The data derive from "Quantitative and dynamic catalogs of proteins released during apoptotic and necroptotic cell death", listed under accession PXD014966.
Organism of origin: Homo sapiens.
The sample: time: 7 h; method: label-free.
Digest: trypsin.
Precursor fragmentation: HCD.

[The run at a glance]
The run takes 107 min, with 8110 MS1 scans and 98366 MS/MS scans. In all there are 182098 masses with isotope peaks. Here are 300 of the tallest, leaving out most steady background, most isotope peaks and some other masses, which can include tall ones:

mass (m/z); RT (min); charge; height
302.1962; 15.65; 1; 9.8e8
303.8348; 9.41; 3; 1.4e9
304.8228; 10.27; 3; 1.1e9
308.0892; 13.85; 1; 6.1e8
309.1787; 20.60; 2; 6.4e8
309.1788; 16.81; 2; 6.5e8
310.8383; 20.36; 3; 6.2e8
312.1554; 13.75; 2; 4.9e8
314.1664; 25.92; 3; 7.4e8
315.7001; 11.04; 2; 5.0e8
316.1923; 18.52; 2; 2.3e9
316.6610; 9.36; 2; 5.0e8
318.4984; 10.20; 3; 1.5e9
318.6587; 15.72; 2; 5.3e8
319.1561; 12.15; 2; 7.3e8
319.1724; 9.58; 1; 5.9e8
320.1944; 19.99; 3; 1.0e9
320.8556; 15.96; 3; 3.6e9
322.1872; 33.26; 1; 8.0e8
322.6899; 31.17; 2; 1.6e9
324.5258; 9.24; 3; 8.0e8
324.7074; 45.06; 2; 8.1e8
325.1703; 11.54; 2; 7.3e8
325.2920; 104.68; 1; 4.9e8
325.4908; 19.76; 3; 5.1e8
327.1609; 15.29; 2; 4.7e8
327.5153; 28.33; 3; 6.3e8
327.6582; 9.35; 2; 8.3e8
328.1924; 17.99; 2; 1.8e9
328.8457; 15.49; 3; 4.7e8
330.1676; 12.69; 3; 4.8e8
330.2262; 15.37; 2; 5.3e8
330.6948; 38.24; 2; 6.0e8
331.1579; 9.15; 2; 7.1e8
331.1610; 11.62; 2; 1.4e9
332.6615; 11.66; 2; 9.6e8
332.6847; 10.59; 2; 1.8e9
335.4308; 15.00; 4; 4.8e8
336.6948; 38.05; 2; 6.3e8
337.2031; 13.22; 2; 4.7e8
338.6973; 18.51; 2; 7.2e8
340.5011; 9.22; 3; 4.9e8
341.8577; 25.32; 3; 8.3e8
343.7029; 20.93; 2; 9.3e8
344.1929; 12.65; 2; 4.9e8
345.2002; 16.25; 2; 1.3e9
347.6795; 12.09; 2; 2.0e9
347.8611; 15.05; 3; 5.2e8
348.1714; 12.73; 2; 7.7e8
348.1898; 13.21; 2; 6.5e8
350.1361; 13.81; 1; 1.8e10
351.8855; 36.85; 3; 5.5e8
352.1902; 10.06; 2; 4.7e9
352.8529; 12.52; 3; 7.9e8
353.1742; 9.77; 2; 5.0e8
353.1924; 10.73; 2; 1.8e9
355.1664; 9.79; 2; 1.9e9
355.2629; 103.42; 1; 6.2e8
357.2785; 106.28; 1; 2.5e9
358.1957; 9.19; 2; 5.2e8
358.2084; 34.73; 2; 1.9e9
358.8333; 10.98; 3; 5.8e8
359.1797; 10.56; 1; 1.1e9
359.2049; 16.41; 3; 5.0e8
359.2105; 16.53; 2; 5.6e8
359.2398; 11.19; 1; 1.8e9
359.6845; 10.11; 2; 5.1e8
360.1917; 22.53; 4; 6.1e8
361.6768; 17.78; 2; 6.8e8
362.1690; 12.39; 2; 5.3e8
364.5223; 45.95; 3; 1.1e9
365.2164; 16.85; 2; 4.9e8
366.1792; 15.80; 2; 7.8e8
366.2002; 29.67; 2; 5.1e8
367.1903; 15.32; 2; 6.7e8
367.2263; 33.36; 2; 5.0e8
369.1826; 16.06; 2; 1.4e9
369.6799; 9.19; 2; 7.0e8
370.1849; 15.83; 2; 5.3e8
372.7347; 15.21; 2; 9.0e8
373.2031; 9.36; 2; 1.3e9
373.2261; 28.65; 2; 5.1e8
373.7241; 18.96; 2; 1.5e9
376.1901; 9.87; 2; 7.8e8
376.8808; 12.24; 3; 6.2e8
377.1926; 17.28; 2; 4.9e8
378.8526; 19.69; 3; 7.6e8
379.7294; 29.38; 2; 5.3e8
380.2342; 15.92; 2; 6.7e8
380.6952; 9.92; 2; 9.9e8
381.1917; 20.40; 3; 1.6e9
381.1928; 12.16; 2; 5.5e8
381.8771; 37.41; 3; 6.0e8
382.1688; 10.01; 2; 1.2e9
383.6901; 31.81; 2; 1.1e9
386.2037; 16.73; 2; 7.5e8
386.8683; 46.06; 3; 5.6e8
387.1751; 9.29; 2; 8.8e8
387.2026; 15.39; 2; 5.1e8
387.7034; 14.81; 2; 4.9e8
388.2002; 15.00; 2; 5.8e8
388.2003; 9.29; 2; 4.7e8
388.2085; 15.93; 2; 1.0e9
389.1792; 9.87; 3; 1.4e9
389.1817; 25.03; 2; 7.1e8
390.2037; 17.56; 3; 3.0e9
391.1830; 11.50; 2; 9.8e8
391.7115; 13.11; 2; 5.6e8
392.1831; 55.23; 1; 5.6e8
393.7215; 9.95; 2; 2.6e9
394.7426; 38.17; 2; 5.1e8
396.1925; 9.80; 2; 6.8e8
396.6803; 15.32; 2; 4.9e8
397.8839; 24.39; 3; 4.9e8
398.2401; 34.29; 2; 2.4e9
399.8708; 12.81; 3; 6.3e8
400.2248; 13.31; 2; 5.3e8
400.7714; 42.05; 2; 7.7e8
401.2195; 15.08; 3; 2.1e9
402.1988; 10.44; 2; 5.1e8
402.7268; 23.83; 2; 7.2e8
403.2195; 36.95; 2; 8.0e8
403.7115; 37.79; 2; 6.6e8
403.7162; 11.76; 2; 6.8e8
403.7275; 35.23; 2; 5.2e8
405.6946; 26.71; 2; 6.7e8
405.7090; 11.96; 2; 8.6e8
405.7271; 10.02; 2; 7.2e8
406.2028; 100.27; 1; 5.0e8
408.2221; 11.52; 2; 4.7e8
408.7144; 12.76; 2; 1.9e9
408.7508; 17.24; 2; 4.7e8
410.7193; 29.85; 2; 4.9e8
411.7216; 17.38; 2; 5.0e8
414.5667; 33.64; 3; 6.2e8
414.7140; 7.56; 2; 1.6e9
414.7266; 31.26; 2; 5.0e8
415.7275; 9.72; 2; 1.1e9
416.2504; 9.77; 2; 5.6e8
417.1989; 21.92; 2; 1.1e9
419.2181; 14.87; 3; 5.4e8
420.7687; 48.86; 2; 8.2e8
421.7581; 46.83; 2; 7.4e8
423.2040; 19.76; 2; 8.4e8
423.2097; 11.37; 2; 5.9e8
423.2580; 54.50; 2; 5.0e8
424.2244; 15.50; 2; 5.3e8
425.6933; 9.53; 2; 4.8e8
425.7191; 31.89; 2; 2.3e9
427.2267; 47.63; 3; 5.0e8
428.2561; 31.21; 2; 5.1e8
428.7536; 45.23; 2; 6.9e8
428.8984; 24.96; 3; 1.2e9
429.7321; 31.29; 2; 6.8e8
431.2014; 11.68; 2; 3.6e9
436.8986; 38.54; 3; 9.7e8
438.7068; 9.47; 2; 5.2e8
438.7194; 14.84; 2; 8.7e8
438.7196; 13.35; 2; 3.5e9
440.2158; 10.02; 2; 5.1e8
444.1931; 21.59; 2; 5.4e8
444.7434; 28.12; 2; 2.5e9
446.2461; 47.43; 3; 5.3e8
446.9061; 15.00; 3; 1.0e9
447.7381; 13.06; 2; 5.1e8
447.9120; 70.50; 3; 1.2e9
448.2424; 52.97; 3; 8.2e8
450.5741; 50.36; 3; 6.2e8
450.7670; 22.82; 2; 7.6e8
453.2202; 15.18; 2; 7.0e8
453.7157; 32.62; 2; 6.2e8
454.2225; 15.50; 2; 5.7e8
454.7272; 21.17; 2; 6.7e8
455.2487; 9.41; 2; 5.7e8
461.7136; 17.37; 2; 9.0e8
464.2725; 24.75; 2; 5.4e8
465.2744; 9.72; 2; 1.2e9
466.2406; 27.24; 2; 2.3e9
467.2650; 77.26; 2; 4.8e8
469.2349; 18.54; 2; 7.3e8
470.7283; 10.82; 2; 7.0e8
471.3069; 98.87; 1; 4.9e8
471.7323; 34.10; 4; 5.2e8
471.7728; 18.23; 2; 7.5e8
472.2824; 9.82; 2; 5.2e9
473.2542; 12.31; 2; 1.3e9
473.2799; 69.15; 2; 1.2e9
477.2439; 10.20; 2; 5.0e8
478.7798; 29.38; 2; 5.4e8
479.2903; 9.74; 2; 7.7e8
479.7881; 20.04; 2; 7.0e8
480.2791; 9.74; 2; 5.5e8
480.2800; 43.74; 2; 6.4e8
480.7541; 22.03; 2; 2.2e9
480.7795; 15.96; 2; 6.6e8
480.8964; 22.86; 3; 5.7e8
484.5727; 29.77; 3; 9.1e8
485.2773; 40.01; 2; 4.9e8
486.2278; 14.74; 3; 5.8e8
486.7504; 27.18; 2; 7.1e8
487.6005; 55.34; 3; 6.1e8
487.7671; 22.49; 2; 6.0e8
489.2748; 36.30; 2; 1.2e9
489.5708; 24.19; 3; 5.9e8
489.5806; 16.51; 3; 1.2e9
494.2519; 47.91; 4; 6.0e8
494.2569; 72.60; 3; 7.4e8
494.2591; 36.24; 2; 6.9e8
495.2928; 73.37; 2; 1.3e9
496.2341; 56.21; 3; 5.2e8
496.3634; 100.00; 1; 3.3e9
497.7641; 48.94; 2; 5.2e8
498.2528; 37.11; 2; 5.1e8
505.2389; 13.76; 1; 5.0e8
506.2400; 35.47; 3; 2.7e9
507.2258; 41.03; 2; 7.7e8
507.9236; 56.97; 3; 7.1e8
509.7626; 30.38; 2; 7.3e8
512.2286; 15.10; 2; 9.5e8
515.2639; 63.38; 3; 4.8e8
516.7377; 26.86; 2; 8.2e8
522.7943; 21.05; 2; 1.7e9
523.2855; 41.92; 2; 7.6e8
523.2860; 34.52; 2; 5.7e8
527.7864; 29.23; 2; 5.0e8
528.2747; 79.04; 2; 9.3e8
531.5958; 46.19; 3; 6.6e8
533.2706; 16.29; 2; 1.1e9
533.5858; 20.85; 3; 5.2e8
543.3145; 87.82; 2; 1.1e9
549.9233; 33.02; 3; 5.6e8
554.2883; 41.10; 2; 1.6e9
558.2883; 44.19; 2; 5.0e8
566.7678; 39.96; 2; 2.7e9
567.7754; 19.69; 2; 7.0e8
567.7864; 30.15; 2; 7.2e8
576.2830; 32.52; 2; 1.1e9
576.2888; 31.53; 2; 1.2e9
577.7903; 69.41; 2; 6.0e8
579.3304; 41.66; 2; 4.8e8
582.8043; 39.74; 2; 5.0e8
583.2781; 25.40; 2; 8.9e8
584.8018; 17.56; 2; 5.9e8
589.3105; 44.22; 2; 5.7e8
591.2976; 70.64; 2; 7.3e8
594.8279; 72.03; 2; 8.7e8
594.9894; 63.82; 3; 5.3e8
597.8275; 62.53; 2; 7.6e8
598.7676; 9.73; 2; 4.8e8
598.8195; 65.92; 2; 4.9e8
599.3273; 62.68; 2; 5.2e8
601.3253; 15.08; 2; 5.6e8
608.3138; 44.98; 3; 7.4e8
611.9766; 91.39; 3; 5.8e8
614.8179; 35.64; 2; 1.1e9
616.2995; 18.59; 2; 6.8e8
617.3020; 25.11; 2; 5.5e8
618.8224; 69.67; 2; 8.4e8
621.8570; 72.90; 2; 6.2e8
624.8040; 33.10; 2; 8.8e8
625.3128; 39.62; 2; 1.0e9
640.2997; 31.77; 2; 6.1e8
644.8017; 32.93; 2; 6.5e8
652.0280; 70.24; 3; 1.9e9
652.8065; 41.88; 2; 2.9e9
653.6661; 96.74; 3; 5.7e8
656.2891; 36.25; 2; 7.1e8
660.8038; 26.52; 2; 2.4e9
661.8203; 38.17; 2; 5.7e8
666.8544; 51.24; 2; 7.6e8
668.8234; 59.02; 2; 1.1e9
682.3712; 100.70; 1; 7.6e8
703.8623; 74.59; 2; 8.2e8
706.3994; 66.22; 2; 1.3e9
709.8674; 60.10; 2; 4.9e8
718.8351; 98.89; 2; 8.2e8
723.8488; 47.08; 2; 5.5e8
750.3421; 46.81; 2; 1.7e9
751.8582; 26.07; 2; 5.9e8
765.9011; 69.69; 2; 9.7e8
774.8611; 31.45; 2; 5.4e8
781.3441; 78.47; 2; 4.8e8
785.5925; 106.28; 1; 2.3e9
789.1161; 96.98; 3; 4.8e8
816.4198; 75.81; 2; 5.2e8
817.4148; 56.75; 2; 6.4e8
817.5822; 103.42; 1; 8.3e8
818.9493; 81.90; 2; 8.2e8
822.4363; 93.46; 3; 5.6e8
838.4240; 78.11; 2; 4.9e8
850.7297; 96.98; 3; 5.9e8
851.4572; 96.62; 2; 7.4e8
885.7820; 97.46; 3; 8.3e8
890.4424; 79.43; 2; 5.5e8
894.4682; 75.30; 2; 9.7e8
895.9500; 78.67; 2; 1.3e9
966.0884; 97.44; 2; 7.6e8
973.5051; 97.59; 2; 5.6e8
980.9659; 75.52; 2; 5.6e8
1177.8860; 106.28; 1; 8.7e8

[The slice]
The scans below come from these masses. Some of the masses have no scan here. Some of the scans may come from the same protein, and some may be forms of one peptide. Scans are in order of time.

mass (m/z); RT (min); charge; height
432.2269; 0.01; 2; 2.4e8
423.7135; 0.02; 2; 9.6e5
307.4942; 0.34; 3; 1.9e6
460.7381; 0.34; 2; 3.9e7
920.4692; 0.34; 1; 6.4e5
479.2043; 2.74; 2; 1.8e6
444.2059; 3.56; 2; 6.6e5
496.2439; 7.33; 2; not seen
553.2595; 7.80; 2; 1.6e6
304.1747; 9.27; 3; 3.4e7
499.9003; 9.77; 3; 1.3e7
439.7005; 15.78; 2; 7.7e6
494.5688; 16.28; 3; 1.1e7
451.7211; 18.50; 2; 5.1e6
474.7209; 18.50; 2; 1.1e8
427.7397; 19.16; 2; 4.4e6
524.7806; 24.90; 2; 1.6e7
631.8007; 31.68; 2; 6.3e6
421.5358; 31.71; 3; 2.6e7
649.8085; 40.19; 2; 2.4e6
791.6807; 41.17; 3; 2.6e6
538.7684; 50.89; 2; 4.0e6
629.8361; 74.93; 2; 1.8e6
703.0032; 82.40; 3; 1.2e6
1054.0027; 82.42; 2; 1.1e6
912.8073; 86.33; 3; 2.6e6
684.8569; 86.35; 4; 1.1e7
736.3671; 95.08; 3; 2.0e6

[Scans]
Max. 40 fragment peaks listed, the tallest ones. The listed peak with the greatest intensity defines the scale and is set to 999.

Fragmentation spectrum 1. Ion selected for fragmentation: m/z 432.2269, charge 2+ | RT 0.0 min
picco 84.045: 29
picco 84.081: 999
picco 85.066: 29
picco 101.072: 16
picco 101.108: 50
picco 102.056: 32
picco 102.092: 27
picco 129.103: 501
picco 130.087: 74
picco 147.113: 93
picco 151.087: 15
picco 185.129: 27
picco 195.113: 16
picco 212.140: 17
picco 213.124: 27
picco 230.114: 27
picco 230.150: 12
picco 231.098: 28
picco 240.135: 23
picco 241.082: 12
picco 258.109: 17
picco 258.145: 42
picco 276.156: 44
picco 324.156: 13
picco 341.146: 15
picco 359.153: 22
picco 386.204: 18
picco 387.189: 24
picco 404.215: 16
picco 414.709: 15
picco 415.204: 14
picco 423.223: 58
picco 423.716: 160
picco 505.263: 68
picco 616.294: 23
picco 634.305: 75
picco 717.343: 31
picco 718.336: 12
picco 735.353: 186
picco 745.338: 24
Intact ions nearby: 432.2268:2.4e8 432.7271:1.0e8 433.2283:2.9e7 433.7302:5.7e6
Identified fragments: y1 = 147.113, y2 = 276.156, y3 = 404.215, y4 = 505.263, y5 = 634.305, y6 = 735.353, b2 = 230.150, b6 = 717.343, y1-H2O = 129.103, y1-NH3 = 130.087, y2-H2O = 258.145, y3-H2O = 386.204, y3-NH3 = 387.189, y5-H2O = 616.294, b2-H2O = 212.140, b2-NH3 = 213.124, a1 = 101.108, precursor-H2O++ = 423.223, precursor-NH3++ = 423.716, Imm-E-H2O = 84.045, Imm-K-NH3 = 84.081, Imm-Q = 101.072, Imm-E = 102.056
Ranked matches:
1) KTETQEK (very strong)
From: Thymosin beta-4 (TMSB4X, P62328) (or a close relative)

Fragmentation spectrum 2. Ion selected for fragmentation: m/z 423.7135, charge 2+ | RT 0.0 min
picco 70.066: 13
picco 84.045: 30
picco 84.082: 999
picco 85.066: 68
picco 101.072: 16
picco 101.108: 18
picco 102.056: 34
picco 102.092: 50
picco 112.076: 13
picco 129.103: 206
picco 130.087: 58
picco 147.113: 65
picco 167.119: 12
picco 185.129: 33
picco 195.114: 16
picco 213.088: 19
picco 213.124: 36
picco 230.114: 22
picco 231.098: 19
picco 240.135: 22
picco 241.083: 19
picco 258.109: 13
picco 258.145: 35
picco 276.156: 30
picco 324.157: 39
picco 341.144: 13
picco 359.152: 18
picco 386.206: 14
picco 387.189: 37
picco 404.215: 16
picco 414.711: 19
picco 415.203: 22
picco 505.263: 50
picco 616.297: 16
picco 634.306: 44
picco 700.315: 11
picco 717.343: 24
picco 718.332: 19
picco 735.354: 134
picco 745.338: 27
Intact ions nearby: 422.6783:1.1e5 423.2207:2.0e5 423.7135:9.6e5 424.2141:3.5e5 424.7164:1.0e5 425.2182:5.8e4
Identified fragments: no assignments
Ranked matches: not identified

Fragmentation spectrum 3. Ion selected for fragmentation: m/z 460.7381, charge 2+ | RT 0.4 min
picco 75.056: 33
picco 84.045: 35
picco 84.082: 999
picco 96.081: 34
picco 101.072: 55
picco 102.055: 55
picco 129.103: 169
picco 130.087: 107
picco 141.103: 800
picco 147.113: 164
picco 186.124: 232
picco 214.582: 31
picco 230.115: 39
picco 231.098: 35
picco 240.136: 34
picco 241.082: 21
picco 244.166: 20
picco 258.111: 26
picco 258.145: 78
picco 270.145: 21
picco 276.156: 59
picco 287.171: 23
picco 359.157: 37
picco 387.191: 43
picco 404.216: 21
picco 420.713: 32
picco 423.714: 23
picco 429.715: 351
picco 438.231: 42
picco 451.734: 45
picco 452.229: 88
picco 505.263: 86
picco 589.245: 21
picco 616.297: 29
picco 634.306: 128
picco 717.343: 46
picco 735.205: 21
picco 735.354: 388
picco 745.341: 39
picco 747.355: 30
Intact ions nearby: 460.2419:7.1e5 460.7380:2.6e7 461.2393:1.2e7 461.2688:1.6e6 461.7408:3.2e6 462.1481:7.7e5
Compared with scan 1, the neutral mass is about 57.02 Da heavier. Shared peaks include scan 1's y1, y2, y3, y4, y5 and y6. Moved by the same mass: that scan's b2 to 287.171.
Identified fragments: y1 = 147.113, y2 = 276.156, y3 = 404.216, y4 = 505.263, y5 = 634.306, y6 = 735.354, b1 = 186.124, b2 = 287.171, y1-H2O = 129.103, y1-NH3 = 130.087, y2-H2O = 258.145, y3-NH3 = 387.191, y5-H2O = 616.297, y6-H2O = 717.343, b2-NH3 = 270.145, precursor-H2O++ = 451.734, precursor-NH3++ = 452.229, int ETQ = 359.157, Imm-E-H2O = 84.045, Imm-K-NH3 = 84.082, Imm-Q = 101.072, Imm-E = 102.055
Ranked matches:
1) [+57.0215]-KTETQEK (strong)
From: Thymosin beta-4 (TMSB4X, P62328) (or a close relative)

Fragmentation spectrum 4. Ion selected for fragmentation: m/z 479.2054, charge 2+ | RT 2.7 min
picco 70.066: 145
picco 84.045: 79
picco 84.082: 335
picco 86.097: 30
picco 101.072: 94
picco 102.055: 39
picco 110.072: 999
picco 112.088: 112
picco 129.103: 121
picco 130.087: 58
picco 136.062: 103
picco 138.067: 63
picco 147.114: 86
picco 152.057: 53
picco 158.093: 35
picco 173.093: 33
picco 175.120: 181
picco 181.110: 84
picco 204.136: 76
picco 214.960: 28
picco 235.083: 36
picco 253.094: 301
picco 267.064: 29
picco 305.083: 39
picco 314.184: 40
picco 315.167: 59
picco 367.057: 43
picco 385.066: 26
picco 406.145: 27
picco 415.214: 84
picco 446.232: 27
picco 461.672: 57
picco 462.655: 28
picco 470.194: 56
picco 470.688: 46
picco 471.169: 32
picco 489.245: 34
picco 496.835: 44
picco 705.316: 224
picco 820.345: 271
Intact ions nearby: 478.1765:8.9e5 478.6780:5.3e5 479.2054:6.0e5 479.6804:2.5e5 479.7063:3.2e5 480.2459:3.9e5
Identified fragments: y1 = 175.120, y4 = 489.245, y6 = 705.316, y7 = 820.345, b2 = 253.094, y1-NH3 = 158.093, precursor-H2O++ = 470.194, precursor-NH3++ = 470.688, Imm-E-H2O = 84.045, Imm-E = 102.055, Imm-H = 110.072, Imm-R-NH3 = 112.088
Ranked matches:
1) HDSENAER (very strong)
From: Inositol 1,4,5-trisphosphate-gated calcium channel ITPR1 (ITPR1, Q14643) (or a close relative)

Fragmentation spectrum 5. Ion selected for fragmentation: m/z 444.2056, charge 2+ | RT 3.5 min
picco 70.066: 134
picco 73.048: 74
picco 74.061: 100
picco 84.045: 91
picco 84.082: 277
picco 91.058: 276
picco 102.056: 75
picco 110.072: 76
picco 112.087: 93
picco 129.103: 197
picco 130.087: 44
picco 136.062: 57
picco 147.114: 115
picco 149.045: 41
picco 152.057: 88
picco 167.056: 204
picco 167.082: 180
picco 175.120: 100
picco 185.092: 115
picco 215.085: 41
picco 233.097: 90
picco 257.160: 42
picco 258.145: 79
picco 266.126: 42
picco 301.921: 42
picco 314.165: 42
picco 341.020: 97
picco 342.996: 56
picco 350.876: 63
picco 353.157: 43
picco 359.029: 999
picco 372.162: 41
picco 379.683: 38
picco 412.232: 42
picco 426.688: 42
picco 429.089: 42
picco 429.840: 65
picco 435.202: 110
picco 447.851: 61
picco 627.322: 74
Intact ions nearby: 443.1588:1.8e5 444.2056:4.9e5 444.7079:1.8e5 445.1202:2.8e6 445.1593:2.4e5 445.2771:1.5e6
Identified fragments: y1 = 147.114, y3 = 412.232, y5 = 627.322, y5++ = 314.165, y6++ = 379.683, y1-H2O = 129.103, y1-NH3 = 130.087, y2-H2O = 257.160, y2-NH3 = 258.145, a1 = 102.056, a2 = 233.097, precursor-H2O++ = 435.202, Imm-T = 74.061, Imm-E-H2O = 84.045, Imm-K-NH3 = 84.082, Imm-H = 110.072
Ranked matches:
1) EMTNHQK (strong)
From: Kinesin-1 heavy chain (KIF5B, P33176)

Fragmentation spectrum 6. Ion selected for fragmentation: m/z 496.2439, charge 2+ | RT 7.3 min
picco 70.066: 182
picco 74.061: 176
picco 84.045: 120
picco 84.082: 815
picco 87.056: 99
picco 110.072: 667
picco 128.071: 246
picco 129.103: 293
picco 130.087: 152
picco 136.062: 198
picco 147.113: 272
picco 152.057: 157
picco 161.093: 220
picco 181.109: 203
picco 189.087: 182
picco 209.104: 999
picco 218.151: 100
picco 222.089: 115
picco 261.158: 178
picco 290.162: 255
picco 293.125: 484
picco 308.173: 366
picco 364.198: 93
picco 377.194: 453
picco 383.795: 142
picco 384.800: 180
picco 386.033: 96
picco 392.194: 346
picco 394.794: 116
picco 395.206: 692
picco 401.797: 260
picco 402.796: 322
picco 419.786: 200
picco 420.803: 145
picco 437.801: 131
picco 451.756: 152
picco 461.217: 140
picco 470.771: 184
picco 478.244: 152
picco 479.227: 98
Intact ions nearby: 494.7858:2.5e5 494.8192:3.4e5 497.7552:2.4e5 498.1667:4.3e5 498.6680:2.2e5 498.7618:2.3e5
Identified fragments: y1 = 147.113, y2 = 261.158, b2 = 189.087, y1-H2O = 129.103, y1-NH3 = 130.087, a1 = 74.061, a2 = 161.093, Imm-Q-NH3 = 84.045, Imm-K-NH3 = 84.082, Imm-N = 87.056
Ranked matches:
1) TSNNSQVNK (strong)
From: Serine incorporator 1 (SERINC1, Q9NRX5)

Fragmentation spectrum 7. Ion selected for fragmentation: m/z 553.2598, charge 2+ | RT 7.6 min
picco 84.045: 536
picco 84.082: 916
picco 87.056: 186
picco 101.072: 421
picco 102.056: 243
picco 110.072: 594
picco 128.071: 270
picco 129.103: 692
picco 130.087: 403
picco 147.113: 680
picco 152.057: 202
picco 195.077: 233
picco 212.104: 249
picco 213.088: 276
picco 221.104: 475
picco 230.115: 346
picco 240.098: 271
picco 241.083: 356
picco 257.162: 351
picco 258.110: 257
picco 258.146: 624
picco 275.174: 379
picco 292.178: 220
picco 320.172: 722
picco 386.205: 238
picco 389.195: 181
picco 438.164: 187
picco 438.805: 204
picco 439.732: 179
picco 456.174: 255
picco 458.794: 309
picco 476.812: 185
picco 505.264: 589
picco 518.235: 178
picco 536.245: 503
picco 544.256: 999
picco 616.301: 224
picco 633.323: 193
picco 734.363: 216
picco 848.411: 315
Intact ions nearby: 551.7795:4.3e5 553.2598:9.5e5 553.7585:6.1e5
Identified fragments: y1 = 147.113, y2 = 275.174, y4 = 505.264, y5 = 633.323, y6 = 734.363, y7 = 848.411, b2 = 258.110, y1-H2O = 129.103, y1-NH3 = 130.087, y2-H2O = 257.162, y2-NH3 = 258.146, y3-H2O = 386.205, y5-NH3 = 616.301, b2-H2O = 240.098, b2-NH3 = 241.083, b4-NH3 = 456.174, a1 = 101.072, a2 = 230.115, precursor-H2O++ = 544.256, Imm-E-H2O = 84.045, Imm-K-NH3 = 84.082, Imm-N = 87.056, Imm-E = 102.056
Ranked matches:
1) QENTQTEQK (very strong)
From: Kinesin-1 heavy chain (KIF5B, P33176)

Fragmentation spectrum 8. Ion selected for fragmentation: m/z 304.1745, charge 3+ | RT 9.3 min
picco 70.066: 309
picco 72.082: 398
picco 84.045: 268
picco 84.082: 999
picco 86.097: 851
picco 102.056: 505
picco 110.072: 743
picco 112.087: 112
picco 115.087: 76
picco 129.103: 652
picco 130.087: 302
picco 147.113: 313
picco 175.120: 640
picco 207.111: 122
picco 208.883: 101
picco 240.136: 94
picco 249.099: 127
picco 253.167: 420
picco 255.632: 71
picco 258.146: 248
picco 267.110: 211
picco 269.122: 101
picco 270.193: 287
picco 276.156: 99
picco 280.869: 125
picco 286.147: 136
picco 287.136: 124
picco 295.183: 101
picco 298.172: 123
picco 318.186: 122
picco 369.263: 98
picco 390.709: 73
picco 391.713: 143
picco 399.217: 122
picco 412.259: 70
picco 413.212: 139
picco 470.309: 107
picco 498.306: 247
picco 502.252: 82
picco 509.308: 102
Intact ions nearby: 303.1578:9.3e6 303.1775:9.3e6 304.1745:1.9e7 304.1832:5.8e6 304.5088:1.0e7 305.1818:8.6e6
Identified fragments: y1 = 147.113, y2 = 276.156, y3 = 413.212, y3++ = 207.111, y6++ = 399.217, b2 = 270.193, b3 = 369.263, b4 = 498.306, b5++ = 318.186, y1-H2O = 129.103, y1-NH3 = 130.087, y2-H2O = 258.146, y6-NH3++ = 390.709, b2-NH3 = 253.167, a4 = 470.309, precursor-H2O+++ = 298.172, int EH-H2O = 249.099, int EH = 267.110, Imm-V = 72.082, Imm-E-H2O = 84.045, Imm-K-NH3 = 84.082, Imm-L/I = 86.097, Imm-E = 102.056, Imm-H = 110.072, Imm-R-NH3 = 112.087
Ranked matches:
1) LRVEHEK (very strong)
From: Kinesin-1 heavy chain (KIF5B, P33176)

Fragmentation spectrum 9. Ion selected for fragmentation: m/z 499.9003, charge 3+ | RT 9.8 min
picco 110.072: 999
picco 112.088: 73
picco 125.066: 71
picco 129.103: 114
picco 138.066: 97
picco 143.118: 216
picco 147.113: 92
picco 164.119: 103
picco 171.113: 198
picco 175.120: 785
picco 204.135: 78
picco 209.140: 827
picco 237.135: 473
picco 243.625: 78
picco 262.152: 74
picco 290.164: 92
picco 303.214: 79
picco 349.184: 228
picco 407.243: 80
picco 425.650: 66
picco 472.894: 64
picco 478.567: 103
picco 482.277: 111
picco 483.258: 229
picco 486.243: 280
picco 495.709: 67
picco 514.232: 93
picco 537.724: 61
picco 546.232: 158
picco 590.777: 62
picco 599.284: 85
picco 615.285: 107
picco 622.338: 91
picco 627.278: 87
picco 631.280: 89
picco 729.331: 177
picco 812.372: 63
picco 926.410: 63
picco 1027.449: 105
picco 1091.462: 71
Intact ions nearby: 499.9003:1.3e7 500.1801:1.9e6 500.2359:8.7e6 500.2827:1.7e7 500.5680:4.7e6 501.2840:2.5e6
Identified fragments: y1 = 175.120, y2 = 262.152, y3 = 349.184, y4 = 486.243, y4++ = 243.625, y5 = 615.285, y6 = 729.331, y8++ = 495.709, y9 = 1091.462, y9++ = 546.232, y11++ = 631.280, b2 = 237.135, b4 = 407.243, b6 = 622.338, y7-CH4SO = 812.372, y8-CH4SO = 926.410, y9-CH4SO++ = 514.232, y9-NH3++ = 537.724, y11-CH4SO++ = 599.284, b3-H2O = 290.164, a2 = 209.140, precursor-CH4SO+++ = 478.567, int VA-CO = 143.118, int VA = 171.113, Imm-H = 110.072, Imm-R-NH3 = 112.088
Ranked matches:
1) HVAVTNM[+15.9949]NEHSSR (very strong)
From: Kinesin-1 heavy chain (KIF5B, P33176) (or a close relative)

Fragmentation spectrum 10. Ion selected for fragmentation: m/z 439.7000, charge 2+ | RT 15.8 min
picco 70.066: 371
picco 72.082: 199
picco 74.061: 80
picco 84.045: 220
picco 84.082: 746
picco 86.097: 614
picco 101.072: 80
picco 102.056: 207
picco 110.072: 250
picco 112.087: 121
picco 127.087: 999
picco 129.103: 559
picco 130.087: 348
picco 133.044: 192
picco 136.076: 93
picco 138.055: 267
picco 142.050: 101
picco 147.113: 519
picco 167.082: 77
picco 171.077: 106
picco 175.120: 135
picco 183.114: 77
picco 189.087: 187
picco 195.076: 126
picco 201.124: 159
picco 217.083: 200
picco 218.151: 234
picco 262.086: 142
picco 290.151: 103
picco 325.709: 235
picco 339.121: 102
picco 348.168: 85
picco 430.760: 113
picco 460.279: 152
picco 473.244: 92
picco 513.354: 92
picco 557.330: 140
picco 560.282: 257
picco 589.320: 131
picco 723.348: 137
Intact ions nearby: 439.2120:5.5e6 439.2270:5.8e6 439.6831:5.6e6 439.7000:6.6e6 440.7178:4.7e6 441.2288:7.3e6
Identified fragments: y1 = 147.113, y2 = 218.151, y4 = 460.279, y5 = 589.320, y1-H2O = 129.103, y1-NH3 = 130.087, y2-NH3 = 201.124, a1 = 133.044, a2 = 262.086, Imm-E-H2O = 84.045, Imm-K-NH3 = 84.082, Imm-L/I = 86.097, Imm-E = 102.056
Ranked matches:
1) C[+57.0215]EEEIAK (very strong)
From: Kinesin-1 heavy chain (KIF5B, P33176)

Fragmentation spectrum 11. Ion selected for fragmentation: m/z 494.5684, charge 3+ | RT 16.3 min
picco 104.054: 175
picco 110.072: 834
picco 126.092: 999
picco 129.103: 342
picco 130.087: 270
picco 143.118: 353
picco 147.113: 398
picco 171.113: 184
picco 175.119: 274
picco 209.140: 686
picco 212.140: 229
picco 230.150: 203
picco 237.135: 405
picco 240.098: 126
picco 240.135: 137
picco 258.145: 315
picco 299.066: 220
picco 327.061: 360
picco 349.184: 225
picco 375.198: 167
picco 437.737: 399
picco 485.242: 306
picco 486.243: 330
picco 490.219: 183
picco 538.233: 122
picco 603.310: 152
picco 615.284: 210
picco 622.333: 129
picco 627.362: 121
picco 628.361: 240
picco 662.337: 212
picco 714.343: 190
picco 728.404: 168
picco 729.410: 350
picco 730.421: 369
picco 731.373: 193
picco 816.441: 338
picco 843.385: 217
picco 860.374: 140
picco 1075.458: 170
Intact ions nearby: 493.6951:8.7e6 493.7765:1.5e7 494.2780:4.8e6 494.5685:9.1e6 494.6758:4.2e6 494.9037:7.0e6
Against scan 9, the neutral mass is about 16.00 Da lighter. The peaks in common include that scan's b2, b6, y1, y3, y4 and y5. Shifted by that mass, divided by the ion's charge: that scan's y9 to 1075.458, y9++ to 538.233.
Identified fragments: y1 = 175.119, y3 = 349.184, y4 = 486.243, y5 = 615.284, y7 = 860.374, y9 = 1075.458, y9++ = 538.233, b2 = 237.135, b6 = 622.333, b9-NH3++ = 490.219, a2 = 209.140, Imm-M = 104.054, Imm-H = 110.072
Ranked matches:
1) HVAVTNMNEHSSR (very strong)
From: Kinesin-1 heavy chain (KIF5B, P33176) (or a close relative)

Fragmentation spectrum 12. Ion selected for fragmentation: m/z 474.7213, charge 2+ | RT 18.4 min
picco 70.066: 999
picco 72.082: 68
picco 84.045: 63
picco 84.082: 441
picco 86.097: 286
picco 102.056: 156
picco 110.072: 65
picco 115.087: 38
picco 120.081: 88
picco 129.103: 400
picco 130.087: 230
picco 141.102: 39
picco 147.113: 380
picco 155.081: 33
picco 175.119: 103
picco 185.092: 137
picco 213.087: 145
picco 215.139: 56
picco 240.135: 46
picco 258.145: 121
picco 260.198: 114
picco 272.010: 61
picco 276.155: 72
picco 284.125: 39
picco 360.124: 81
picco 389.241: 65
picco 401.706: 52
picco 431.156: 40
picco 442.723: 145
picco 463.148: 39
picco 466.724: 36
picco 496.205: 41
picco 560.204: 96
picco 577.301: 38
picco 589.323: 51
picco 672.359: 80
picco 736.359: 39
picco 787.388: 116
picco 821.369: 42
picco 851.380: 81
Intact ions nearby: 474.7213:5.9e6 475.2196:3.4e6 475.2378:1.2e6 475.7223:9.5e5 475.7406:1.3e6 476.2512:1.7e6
Identified fragments: y1 = 147.113, y2 = 276.155, y3 = 389.241, y5 = 589.323, y6 = 736.359, y7 = 851.380, b2 = 213.087, b3 = 360.124, b4 = 431.156, b5 = 560.204, y1-H2O = 129.103, y1-NH3 = 130.087, y2-H2O = 258.145, y6-CH4SO = 672.359, y7-CH4SO = 787.388, b5-CH4SO = 496.205, a2 = 185.092, precursor-CH4SO++ = 442.723, int DM[+15.9949]AE = 463.148, Imm-P = 70.066, Imm-E-H2O = 84.045, Imm-K-NH3 = 84.082, Imm-L/I = 86.097, Imm-E = 102.056
Ranked matches:
1) PDM[+15.9949]AEIEK (very strong)
From: Thymosin beta-4 (TMSB4X, P62328)

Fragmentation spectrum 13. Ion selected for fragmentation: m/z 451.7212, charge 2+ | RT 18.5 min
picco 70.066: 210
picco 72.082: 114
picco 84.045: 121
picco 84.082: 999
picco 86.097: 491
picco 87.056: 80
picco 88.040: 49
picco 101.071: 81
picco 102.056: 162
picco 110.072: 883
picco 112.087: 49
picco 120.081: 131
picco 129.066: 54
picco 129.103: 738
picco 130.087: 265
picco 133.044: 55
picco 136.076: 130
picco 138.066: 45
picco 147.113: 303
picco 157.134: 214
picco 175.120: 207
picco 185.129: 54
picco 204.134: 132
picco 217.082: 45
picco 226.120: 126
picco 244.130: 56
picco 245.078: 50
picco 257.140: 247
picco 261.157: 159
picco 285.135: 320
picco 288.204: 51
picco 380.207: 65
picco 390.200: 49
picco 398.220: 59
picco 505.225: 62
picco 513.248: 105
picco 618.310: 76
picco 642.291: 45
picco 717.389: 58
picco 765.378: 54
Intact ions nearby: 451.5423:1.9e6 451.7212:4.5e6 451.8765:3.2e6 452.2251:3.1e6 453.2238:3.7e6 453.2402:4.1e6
Identified fragments: y1 = 147.113, y2 = 261.157, y3 = 390.200, y4 = 505.225, y5 = 618.310, y6 = 765.378, b2 = 285.135, b3 = 398.220, b4 = 513.248, b5 = 642.291, y1-H2O = 129.103, y1-NH3 = 130.087, y2-NH3 = 244.130, b3-H2O = 380.207, a2 = 257.140, int DE-CO = 217.082, int DE = 245.078, Imm-E-H2O = 84.045, Imm-K-NH3 = 84.082, Imm-L/I = 86.097, Imm-N = 87.056, Imm-D = 88.040, Imm-E = 102.056, Imm-H = 110.072, Imm-F = 120.081
Ranked matches:
1) HFIDENK (very strong)
From: E3 ubiquitin-protein ligase UBR2 (UBR2, Q8IWV8)

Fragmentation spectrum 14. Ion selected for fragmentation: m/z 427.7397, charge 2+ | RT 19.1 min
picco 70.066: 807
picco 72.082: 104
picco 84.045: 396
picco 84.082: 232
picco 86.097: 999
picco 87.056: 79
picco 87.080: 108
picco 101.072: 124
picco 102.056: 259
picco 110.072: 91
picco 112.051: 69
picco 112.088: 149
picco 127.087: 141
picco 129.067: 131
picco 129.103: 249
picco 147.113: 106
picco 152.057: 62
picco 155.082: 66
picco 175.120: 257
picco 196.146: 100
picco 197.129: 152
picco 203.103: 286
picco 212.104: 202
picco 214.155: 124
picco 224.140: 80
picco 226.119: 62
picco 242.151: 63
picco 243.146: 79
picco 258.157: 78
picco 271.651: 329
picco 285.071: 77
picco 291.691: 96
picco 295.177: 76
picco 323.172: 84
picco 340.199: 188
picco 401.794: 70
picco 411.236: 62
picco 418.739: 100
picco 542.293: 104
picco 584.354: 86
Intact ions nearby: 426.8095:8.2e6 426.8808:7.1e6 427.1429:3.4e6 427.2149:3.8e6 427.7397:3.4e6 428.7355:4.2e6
Identified fragments: y2 = 203.103, y5 = 542.293, y5++ = 271.651, b2 = 242.151, b2-H2O = 224.140, b3-H2O = 295.177, a1 = 101.072, a2 = 214.155, precursor-H2O++ = 418.739, int PN = 212.104, int NK = 243.146, int PNK = 340.199, int APNK = 411.236, Imm-P = 70.066, Imm-Q-NH3 = 84.045, Imm-K-NH3 = 84.082, Imm-L/I = 86.097, Imm-N = 87.056
Ranked matches:
1) QLAPNKPS (strong)
From: Rho-associated protein kinase 2 (ROCK2, O75116)

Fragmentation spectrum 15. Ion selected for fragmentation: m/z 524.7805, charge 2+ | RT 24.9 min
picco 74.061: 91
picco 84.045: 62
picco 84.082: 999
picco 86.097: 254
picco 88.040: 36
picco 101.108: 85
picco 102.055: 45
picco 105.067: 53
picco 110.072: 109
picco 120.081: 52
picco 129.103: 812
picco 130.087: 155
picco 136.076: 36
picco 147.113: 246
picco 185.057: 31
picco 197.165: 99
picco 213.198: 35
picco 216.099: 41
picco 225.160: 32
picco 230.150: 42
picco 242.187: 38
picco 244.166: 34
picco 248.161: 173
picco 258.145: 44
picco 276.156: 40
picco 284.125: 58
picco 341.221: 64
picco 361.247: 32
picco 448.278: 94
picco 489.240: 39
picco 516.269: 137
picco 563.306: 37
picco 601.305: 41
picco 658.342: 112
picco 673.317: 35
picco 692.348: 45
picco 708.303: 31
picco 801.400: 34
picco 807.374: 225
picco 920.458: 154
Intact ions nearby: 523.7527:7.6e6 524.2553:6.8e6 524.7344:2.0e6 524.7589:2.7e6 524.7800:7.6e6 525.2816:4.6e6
Identified fragments: y1 = 147.113, y2 = 248.161, y3 = 361.247, y4 = 448.278, y5 = 563.306, y6 = 692.348, y7 = 807.374, y8 = 920.458, b2 = 242.187, b7 = 801.400, y1-H2O = 129.103, y1-NH3 = 130.087, y2-H2O = 230.150, b2-NH3 = 225.160, a1 = 101.108, precursor-NH3++ = 516.269, Imm-T = 74.061, Imm-E-H2O = 84.045, Imm-K-NH3 = 84.082, Imm-L/I = 86.097, Imm-D = 88.040, Imm-E = 102.055
Ranked matches:
1) KLDEDSLTK (very strong)
From: Serine/threonine-protein kinase 4 (STK4, Q13043)

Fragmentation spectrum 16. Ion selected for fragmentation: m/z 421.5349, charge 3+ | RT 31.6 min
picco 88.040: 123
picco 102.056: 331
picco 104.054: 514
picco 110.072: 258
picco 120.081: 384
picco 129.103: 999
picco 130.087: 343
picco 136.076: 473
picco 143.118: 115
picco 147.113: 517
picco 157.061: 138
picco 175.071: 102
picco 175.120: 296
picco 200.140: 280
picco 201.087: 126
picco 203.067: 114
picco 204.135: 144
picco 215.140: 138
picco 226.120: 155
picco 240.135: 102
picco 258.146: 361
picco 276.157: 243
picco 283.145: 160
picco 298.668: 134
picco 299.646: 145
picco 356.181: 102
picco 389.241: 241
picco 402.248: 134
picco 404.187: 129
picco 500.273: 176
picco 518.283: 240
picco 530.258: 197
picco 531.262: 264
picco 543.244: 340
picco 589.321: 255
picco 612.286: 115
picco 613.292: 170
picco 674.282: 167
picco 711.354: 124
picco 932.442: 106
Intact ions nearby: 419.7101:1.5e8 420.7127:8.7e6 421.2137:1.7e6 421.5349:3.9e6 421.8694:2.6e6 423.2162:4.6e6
Against scan 12, the neutral mass is about 314.15 Da heavier. The peaks in common include scan 12's y1, y2, y3 and y5. Moved by the same mass: that scan's b3 to 674.282 (b6 here).
Identified fragments: y1 = 147.113, y2 = 276.157, y3 = 389.241, y4 = 518.283, y5 = 589.321, y8 = 932.442, b2 = 203.067, b5 = 543.244, b6 = 674.282, y1-H2O = 129.103, y1-NH3 = 130.087, y2-H2O = 258.146, y4-H2O = 500.273, a2 = 175.071, Imm-D = 88.040, Imm-E = 102.056, Imm-M = 104.054
Ranked matches:
1) SDKPDMAEIEK (very strong)
From: Thymosin beta-4 (TMSB4X, P62328)

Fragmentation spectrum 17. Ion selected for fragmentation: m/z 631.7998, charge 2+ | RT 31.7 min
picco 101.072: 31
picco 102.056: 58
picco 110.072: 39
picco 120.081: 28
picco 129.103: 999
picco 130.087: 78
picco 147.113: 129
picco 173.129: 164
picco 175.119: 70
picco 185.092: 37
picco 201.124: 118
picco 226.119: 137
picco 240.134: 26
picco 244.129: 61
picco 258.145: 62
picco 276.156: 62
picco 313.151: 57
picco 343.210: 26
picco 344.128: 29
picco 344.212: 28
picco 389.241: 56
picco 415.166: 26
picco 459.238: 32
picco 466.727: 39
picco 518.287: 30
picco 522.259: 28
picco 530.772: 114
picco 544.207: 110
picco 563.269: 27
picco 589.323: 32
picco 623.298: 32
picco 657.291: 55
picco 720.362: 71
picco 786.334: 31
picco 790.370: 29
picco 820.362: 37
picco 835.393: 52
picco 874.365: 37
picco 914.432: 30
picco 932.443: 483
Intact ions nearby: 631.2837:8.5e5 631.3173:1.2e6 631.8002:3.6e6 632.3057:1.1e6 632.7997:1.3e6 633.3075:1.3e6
Same neutral mass as scan 16, in a different charge state and at about the same time. Shared peaks include scan 16's y1, y2, y3, y4, y5 and y8.
Identified fragments: y1 = 147.113, y2 = 276.156, y3 = 389.241, y4 = 518.287, y5 = 589.323, y6 = 720.362, y7 = 835.393, y8 = 932.443, y8++ = 466.727, y9++ = 530.772, b8 = 874.365, y1-H2O = 129.103, y1-NH3 = 130.087, y2-H2O = 258.145, y8-H2O = 914.432, y9-NH3++ = 522.259, b3-H2O = 313.151, int PDM = 344.128, int PDMA = 415.166, int PDMAE = 544.207, int PDMAEI = 657.291, Imm-E = 102.056
Ranked matches:
1) SDKPDMAEIEK (very strong)
From: Thymosin beta-4 (TMSB4X, P62328)

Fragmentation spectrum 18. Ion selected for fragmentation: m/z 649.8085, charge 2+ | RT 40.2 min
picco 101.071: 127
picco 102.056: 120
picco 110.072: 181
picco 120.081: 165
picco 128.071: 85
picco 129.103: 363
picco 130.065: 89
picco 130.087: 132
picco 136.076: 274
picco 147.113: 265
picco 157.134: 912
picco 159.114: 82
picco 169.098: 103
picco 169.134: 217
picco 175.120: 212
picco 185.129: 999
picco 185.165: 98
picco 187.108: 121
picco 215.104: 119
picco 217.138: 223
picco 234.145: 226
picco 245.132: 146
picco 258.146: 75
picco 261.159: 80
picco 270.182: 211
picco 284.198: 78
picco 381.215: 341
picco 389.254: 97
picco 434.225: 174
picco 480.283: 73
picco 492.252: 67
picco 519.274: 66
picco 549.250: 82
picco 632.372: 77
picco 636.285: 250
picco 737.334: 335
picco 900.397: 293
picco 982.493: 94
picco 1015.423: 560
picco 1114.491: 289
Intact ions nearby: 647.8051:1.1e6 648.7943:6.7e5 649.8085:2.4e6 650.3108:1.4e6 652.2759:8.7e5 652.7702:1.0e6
Identified fragments: y1 = 147.113, y4 = 434.225, y5 = 549.250, y6 = 636.285, y7 = 737.334, y8 = 900.397, y9 = 1015.423, y10 = 1114.491, b2 = 185.129, b3 = 284.198, y1-H2O = 129.103, y1-NH3 = 130.087, y2-H2O = 258.146, b4-H2O = 381.215, a2 = 157.134, int VD-CO = 187.108, int VD = 215.104, Imm-E = 102.056, Imm-Y = 136.076
Ranked matches:
1) ALVDYTSDSAEK (very strong)
From: Methionine synthase reductase (MTRR, Q9UBK8)

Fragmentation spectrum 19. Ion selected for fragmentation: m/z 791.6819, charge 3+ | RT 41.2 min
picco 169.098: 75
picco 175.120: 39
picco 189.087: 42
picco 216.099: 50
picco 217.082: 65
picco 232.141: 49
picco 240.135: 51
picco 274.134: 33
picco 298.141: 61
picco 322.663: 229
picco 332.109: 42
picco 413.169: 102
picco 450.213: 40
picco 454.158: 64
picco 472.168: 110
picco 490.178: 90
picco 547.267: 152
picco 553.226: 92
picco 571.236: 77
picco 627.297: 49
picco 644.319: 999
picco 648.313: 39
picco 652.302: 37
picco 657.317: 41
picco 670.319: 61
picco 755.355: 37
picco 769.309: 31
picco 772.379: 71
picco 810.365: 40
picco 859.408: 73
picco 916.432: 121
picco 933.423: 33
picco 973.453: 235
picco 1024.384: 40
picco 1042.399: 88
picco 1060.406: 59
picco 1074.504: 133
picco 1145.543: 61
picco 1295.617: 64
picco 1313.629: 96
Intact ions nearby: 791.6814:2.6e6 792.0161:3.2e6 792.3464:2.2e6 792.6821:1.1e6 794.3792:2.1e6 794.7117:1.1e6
Identified fragments: y1 = 175.120, y2 = 232.141, y4 = 450.213, y5 = 547.267, y5++ = 274.134, y6 = 644.319, y6++ = 322.663, y7 = 772.379, y8 = 859.408, y9 = 916.432, y10 = 973.453, y11 = 1074.504, y12 = 1145.543, y14 = 1313.629, y14++ = 657.317, b2 = 217.082, b3 = 332.109, b5 = 490.178, b11 = 1060.406, y6-NH3 = 627.297, y7-NH3 = 755.355, y14-H2O = 1295.617, y14-H2O++ = 648.313, y20-H2O++ = 933.423, b5-H2O = 472.168, b8-H2O = 769.309, b11-H2O = 1042.399, a2 = 189.087, int PA = 169.098, int SQ = 216.099, int PAA = 240.135, int PAE = 298.141, int PAED = 413.169, int PAEDGT = 571.236
Ranked matches:
1) SEDGTPAEDGTPAATGGSQPPSMGR (very strong)
From: Myb-binding protein 1A (MYBBP1A, Q9BQG0)

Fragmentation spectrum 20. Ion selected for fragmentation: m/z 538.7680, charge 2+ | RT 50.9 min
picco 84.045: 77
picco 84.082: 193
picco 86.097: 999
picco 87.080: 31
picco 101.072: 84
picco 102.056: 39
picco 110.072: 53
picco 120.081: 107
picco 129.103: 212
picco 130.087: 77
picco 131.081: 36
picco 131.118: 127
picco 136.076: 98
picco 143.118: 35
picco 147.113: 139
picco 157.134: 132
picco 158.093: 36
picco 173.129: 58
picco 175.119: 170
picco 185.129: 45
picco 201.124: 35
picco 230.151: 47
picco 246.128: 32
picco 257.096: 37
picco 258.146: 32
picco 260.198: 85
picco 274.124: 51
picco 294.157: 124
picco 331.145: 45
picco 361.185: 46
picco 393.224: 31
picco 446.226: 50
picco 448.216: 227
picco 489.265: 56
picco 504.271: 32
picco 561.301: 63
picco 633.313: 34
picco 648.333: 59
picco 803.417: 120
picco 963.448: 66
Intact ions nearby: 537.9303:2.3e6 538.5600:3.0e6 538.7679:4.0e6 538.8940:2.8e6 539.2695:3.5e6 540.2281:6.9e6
Identified fragments: y1 = 147.113, y2 = 260.198, y4 = 504.271, y5 = 633.313, y7 = 803.417, y8 = 963.448, b2 = 274.124, b3 = 331.145, y1-H2O = 129.103, y1-NH3 = 130.087, a2 = 246.128, Imm-E-H2O = 84.045, Imm-K-NH3 = 84.082, Imm-L/I = 86.097, Imm-E = 102.056
Ranked matches:
1) IC[+57.0215]GLEEDLK (very strong)
From: Rho-associated protein kinase 2 (ROCK2, O75116)

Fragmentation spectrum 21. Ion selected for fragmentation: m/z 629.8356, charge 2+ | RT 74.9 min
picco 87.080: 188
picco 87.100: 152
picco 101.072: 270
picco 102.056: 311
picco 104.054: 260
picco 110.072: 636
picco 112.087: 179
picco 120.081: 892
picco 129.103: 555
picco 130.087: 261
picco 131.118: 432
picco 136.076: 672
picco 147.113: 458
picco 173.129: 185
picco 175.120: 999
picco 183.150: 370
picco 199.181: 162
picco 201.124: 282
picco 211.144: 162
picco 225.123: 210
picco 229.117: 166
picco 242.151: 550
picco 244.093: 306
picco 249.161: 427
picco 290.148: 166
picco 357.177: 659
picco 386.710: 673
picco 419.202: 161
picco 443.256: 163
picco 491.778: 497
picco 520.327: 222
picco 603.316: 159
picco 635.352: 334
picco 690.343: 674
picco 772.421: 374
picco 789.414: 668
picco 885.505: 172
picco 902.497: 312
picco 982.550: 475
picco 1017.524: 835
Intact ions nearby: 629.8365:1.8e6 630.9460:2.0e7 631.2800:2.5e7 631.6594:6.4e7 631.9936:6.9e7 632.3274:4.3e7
Identified fragments: y1 = 175.120, y2 = 290.148, y5 = 603.316, y6 = 690.343, y7 = 789.414, y8 = 902.497, y9 = 1017.524, b2 = 242.151, b3 = 357.177, b2-NH3 = 225.123, Imm-Q = 101.072, Imm-E = 102.056, Imm-R-NH3 = 112.087
Ranked matches:
1) LQDIVSALEDR (very strong)
From: Inositol 1,4,5-trisphosphate-gated calcium channel ITPR1 (ITPR1, Q14643)

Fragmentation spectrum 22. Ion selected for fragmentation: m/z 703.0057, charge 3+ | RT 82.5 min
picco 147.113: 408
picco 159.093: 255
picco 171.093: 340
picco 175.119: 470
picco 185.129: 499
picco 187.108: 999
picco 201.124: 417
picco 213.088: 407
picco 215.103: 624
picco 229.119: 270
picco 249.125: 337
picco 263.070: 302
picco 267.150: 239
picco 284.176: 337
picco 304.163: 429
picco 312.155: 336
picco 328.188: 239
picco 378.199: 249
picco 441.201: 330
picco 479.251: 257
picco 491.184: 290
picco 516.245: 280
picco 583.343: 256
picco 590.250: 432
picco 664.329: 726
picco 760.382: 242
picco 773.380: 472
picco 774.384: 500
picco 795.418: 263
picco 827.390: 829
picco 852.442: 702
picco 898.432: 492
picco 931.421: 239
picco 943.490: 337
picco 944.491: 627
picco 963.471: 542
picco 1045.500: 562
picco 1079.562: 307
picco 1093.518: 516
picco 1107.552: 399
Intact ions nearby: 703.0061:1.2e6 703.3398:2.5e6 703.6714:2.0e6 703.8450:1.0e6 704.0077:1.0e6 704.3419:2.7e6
Identified fragments: y1 = 147.113, y4 = 378.199, y5 = 479.251, y7 = 664.329, y8 = 827.390, y9 = 898.432, y10 = 1045.500, b2 = 215.103, b3 = 328.188, y9-NH3++ = 441.201, b9-H2O = 931.421, a2 = 187.108
Ranked matches:
1) DVLEGYNGTIFAYGQTSSGK (strong)
From: Kinesin-1 heavy chain (KIF5B, P33176) (or a close relative)

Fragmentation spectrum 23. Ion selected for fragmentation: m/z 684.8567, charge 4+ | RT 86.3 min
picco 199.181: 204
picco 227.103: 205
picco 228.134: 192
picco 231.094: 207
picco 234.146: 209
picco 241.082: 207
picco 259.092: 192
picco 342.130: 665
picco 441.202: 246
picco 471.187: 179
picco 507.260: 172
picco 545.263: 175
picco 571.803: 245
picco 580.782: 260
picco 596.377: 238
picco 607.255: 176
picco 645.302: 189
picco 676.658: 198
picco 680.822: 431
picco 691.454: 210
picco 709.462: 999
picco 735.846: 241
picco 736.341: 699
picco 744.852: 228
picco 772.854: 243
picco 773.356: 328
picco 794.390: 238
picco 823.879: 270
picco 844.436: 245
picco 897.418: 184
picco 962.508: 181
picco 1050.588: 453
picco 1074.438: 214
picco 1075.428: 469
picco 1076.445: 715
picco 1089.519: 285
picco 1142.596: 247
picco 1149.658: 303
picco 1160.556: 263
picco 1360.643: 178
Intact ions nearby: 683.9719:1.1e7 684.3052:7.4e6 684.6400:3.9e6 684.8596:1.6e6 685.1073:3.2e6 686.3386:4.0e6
Identified fragments: y2 = 234.146, y4 = 507.260, y7 = 844.436, y10 = 1089.519, y10++ = 545.263, y11 = 1160.556, y11++ = 580.782, y12++ = 645.302, y13 = 1360.643, y13++ = 680.822, y14++ = 744.852, y15++ = 794.390, y19+++ = 676.658, b6 = 596.377, b7 = 709.462, b10 = 1050.588, b11 = 1149.658, y14-H2O++ = 735.846, y14-NH3++ = 736.341, b7-H2O = 691.454, int PE = 227.103, int VQ = 228.134, int PED = 342.130, int PEDV = 441.202
Ranked matches:
1) KPALVSIPEDVVQAEAGGMHTVC[+57.0215]LSK (strong)
From: Regulator of chromosome condensation (RCC1, P18754)

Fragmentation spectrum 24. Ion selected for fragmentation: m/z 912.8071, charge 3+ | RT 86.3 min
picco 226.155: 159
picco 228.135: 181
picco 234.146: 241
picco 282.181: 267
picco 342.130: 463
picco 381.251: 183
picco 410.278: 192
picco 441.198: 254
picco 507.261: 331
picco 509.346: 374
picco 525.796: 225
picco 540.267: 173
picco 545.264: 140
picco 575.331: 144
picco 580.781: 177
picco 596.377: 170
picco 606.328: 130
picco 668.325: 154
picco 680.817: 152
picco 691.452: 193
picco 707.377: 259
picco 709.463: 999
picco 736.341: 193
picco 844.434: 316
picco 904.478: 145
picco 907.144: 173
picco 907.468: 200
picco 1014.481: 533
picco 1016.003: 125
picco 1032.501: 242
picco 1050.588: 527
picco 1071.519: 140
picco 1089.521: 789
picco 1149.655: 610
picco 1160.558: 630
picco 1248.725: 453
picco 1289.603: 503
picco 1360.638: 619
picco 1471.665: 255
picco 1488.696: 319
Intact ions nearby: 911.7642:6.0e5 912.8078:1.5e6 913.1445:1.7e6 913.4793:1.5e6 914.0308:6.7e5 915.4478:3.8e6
The same neutral mass as scan 23, at another charge and at about the same time. Shared peaks include that scan's y4, y7, y10, y10++, y11, y11++, y13 and y13++.
Identified fragments: y2 = 234.146, y4 = 507.261, y5 = 606.328, y6 = 707.377, y7 = 844.434, y9 = 1032.501, y10 = 1089.521, y10++ = 545.264, y11 = 1160.558, y11++ = 580.781, y12 = 1289.603, y13 = 1360.638, y13++ = 680.817, y14 = 1488.696, y19++ = 1014.481, b2 = 226.155, b4 = 410.278, b5 = 509.346, b6 = 596.377, b7 = 709.463, b10 = 1050.588, b10++ = 525.796, b11 = 1149.655, b11++ = 575.331, b12 = 1248.725, y10-H2O = 1071.519, y14-NH3 = 1471.665, y14-NH3++ = 736.341, b7-H2O = 691.452, int VQ = 228.135, int PAL = 282.181, int PED = 342.130, int PALV = 381.251, int PEDV = 441.198, int PEDVV = 540.267, int PEDVVQ = 668.325
Ranked matches:
1) KPALVSIPEDVVQAEAGGMHTVC[+57.0215]LSK (very strong)
From: Regulator of chromosome condensation (RCC1, P18754)

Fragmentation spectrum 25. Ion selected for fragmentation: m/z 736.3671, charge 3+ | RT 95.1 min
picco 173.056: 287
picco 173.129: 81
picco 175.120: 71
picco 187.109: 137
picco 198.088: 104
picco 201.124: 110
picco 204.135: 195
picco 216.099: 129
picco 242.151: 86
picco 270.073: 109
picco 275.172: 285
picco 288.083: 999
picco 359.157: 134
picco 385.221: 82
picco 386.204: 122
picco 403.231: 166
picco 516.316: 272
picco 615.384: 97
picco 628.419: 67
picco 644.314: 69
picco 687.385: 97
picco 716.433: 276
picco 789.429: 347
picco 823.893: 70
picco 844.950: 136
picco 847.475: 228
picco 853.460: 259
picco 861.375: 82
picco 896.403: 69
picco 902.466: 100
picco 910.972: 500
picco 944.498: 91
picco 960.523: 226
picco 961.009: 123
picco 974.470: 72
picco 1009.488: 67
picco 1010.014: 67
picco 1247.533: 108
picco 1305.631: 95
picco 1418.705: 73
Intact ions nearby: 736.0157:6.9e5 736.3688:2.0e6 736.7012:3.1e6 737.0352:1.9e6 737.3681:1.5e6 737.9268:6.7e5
Identified fragments: y2 = 204.135, y3 = 275.172, y4 = 403.231, y5 = 516.316, y6 = 615.384, y7 = 716.433, y8 = 847.475, y12++ = 687.385, y14++ = 789.429, y15++ = 853.460, y16++ = 910.972, b2 = 173.056, b3 = 288.083, b11 = 1247.533, y2-NH3 = 187.109, y4-H2O = 385.221, y4-NH3 = 386.204, y15-NH3++ = 844.950, y16-NH3++ = 902.466, b3-H2O = 270.073, int TV-CO = 173.129, int TV = 201.124, int QL = 242.151
Ranked matches:
1) DGDVDQGFREQLMTVLQAGK (very strong)
From: Myb-binding protein 1A (MYBBP1A, Q9BQG0)

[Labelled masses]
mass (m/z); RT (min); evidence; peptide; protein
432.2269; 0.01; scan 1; KTETQEK; TMSB4X (or a close relative)
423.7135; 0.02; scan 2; not assigned; -
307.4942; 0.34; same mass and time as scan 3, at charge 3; [+57.0215]-KTETQEK; TMSB4X (or a close relative)
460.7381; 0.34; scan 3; [+57.0215]-KTETQEK; TMSB4X (or a close relative)
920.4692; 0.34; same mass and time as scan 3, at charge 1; [+57.0215]-KTETQEK; TMSB4X (or a close relative)
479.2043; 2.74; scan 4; HDSENAER; ITPR1 (or a close relative)
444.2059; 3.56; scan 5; EMTNHQK; KIF5B
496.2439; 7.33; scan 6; TSNNSQVNK; SERINC1
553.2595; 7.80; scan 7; QENTQTEQK; KIF5B
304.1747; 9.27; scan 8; LRVEHEK; KIF5B
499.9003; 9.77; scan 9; HVAVTNM[+15.9949]NEHSSR; KIF5B (or a close relative)
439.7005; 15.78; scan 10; C[+57.0215]EEEIAK; KIF5B
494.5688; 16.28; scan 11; HVAVTNMNEHSSR; KIF5B (or a close relative)
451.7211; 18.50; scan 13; HFIDENK; UBR2
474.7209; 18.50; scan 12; PDM[+15.9949]AEIEK; TMSB4X
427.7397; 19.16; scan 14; QLAPNKPS; ROCK2
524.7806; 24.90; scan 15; KLDEDSLTK; STK4
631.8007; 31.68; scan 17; SDKPDMAEIEK; TMSB4X
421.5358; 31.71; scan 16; SDKPDMAEIEK; TMSB4X
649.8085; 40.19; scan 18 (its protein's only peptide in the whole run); ALVDYTSDSAEK; MTRR (rests on one peptide)
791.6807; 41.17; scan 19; SEDGTPAEDGTPAATGGSQPPSMGR; MYBBP1A
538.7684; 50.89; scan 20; IC[+57.0215]GLEEDLK; ROCK2
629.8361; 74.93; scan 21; LQDIVSALEDR; ITPR1
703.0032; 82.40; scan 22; DVLEGYNGTIFAYGQTSSGK; KIF5B (or a close relative)
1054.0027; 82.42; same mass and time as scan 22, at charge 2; DVLEGYNGTIFAYGQTSSGK; KIF5B (or a close relative)
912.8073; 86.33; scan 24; KPALVSIPEDVVQAEAGGMHTVC[+57.0215]LSK; RCC1
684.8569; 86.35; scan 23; KPALVSIPEDVVQAEAGGMHTVC[+57.0215]LSK; RCC1
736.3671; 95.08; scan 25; DGDVDQGFREQLMTVLQAGK; MYBBP1A

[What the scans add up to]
- Scans 1, 3, 12, 16 and 17: 3 peptides of Thymosin beta-4 (TMSB4X, P62328). These scans cover residues 2-12 and 20-26 of its 44 residues. 1 of the peptides could also come from a close relative.
- Scans 4 and 21: 2 peptides of Inositol 1,4,5-trisphosphate-gated calcium channel ITPR1 (ITPR1, Q14643). These scans cover residues 1613-1623 and 2112-2119 of its 2758 residues. 1 of the peptides could also come from a close relative.
- Scans 5, 7, 8, 9, 10, 11 and 22: 6 peptides of Kinesin-1 heavy chain (KIF5B, P33176). These scans cover residues 72-91, 191-203, 214-222, 421-427, 542-548 and 747-753 of its 963 residues. 2 of the peptides could also come from a close relative.
- Scans 14 and 20: 2 peptides of Rho-associated protein kinase 2 (ROCK2, O75116). These scans cover residues 648-656 and 1381-1388 of its 1388 residues.
- Scans 19 and 25: 2 peptides of Myb-binding protein 1A (MYBBP1A, Q9BQG0). These scans cover residues 749-768 and 1186-1210 of its 1328 residues.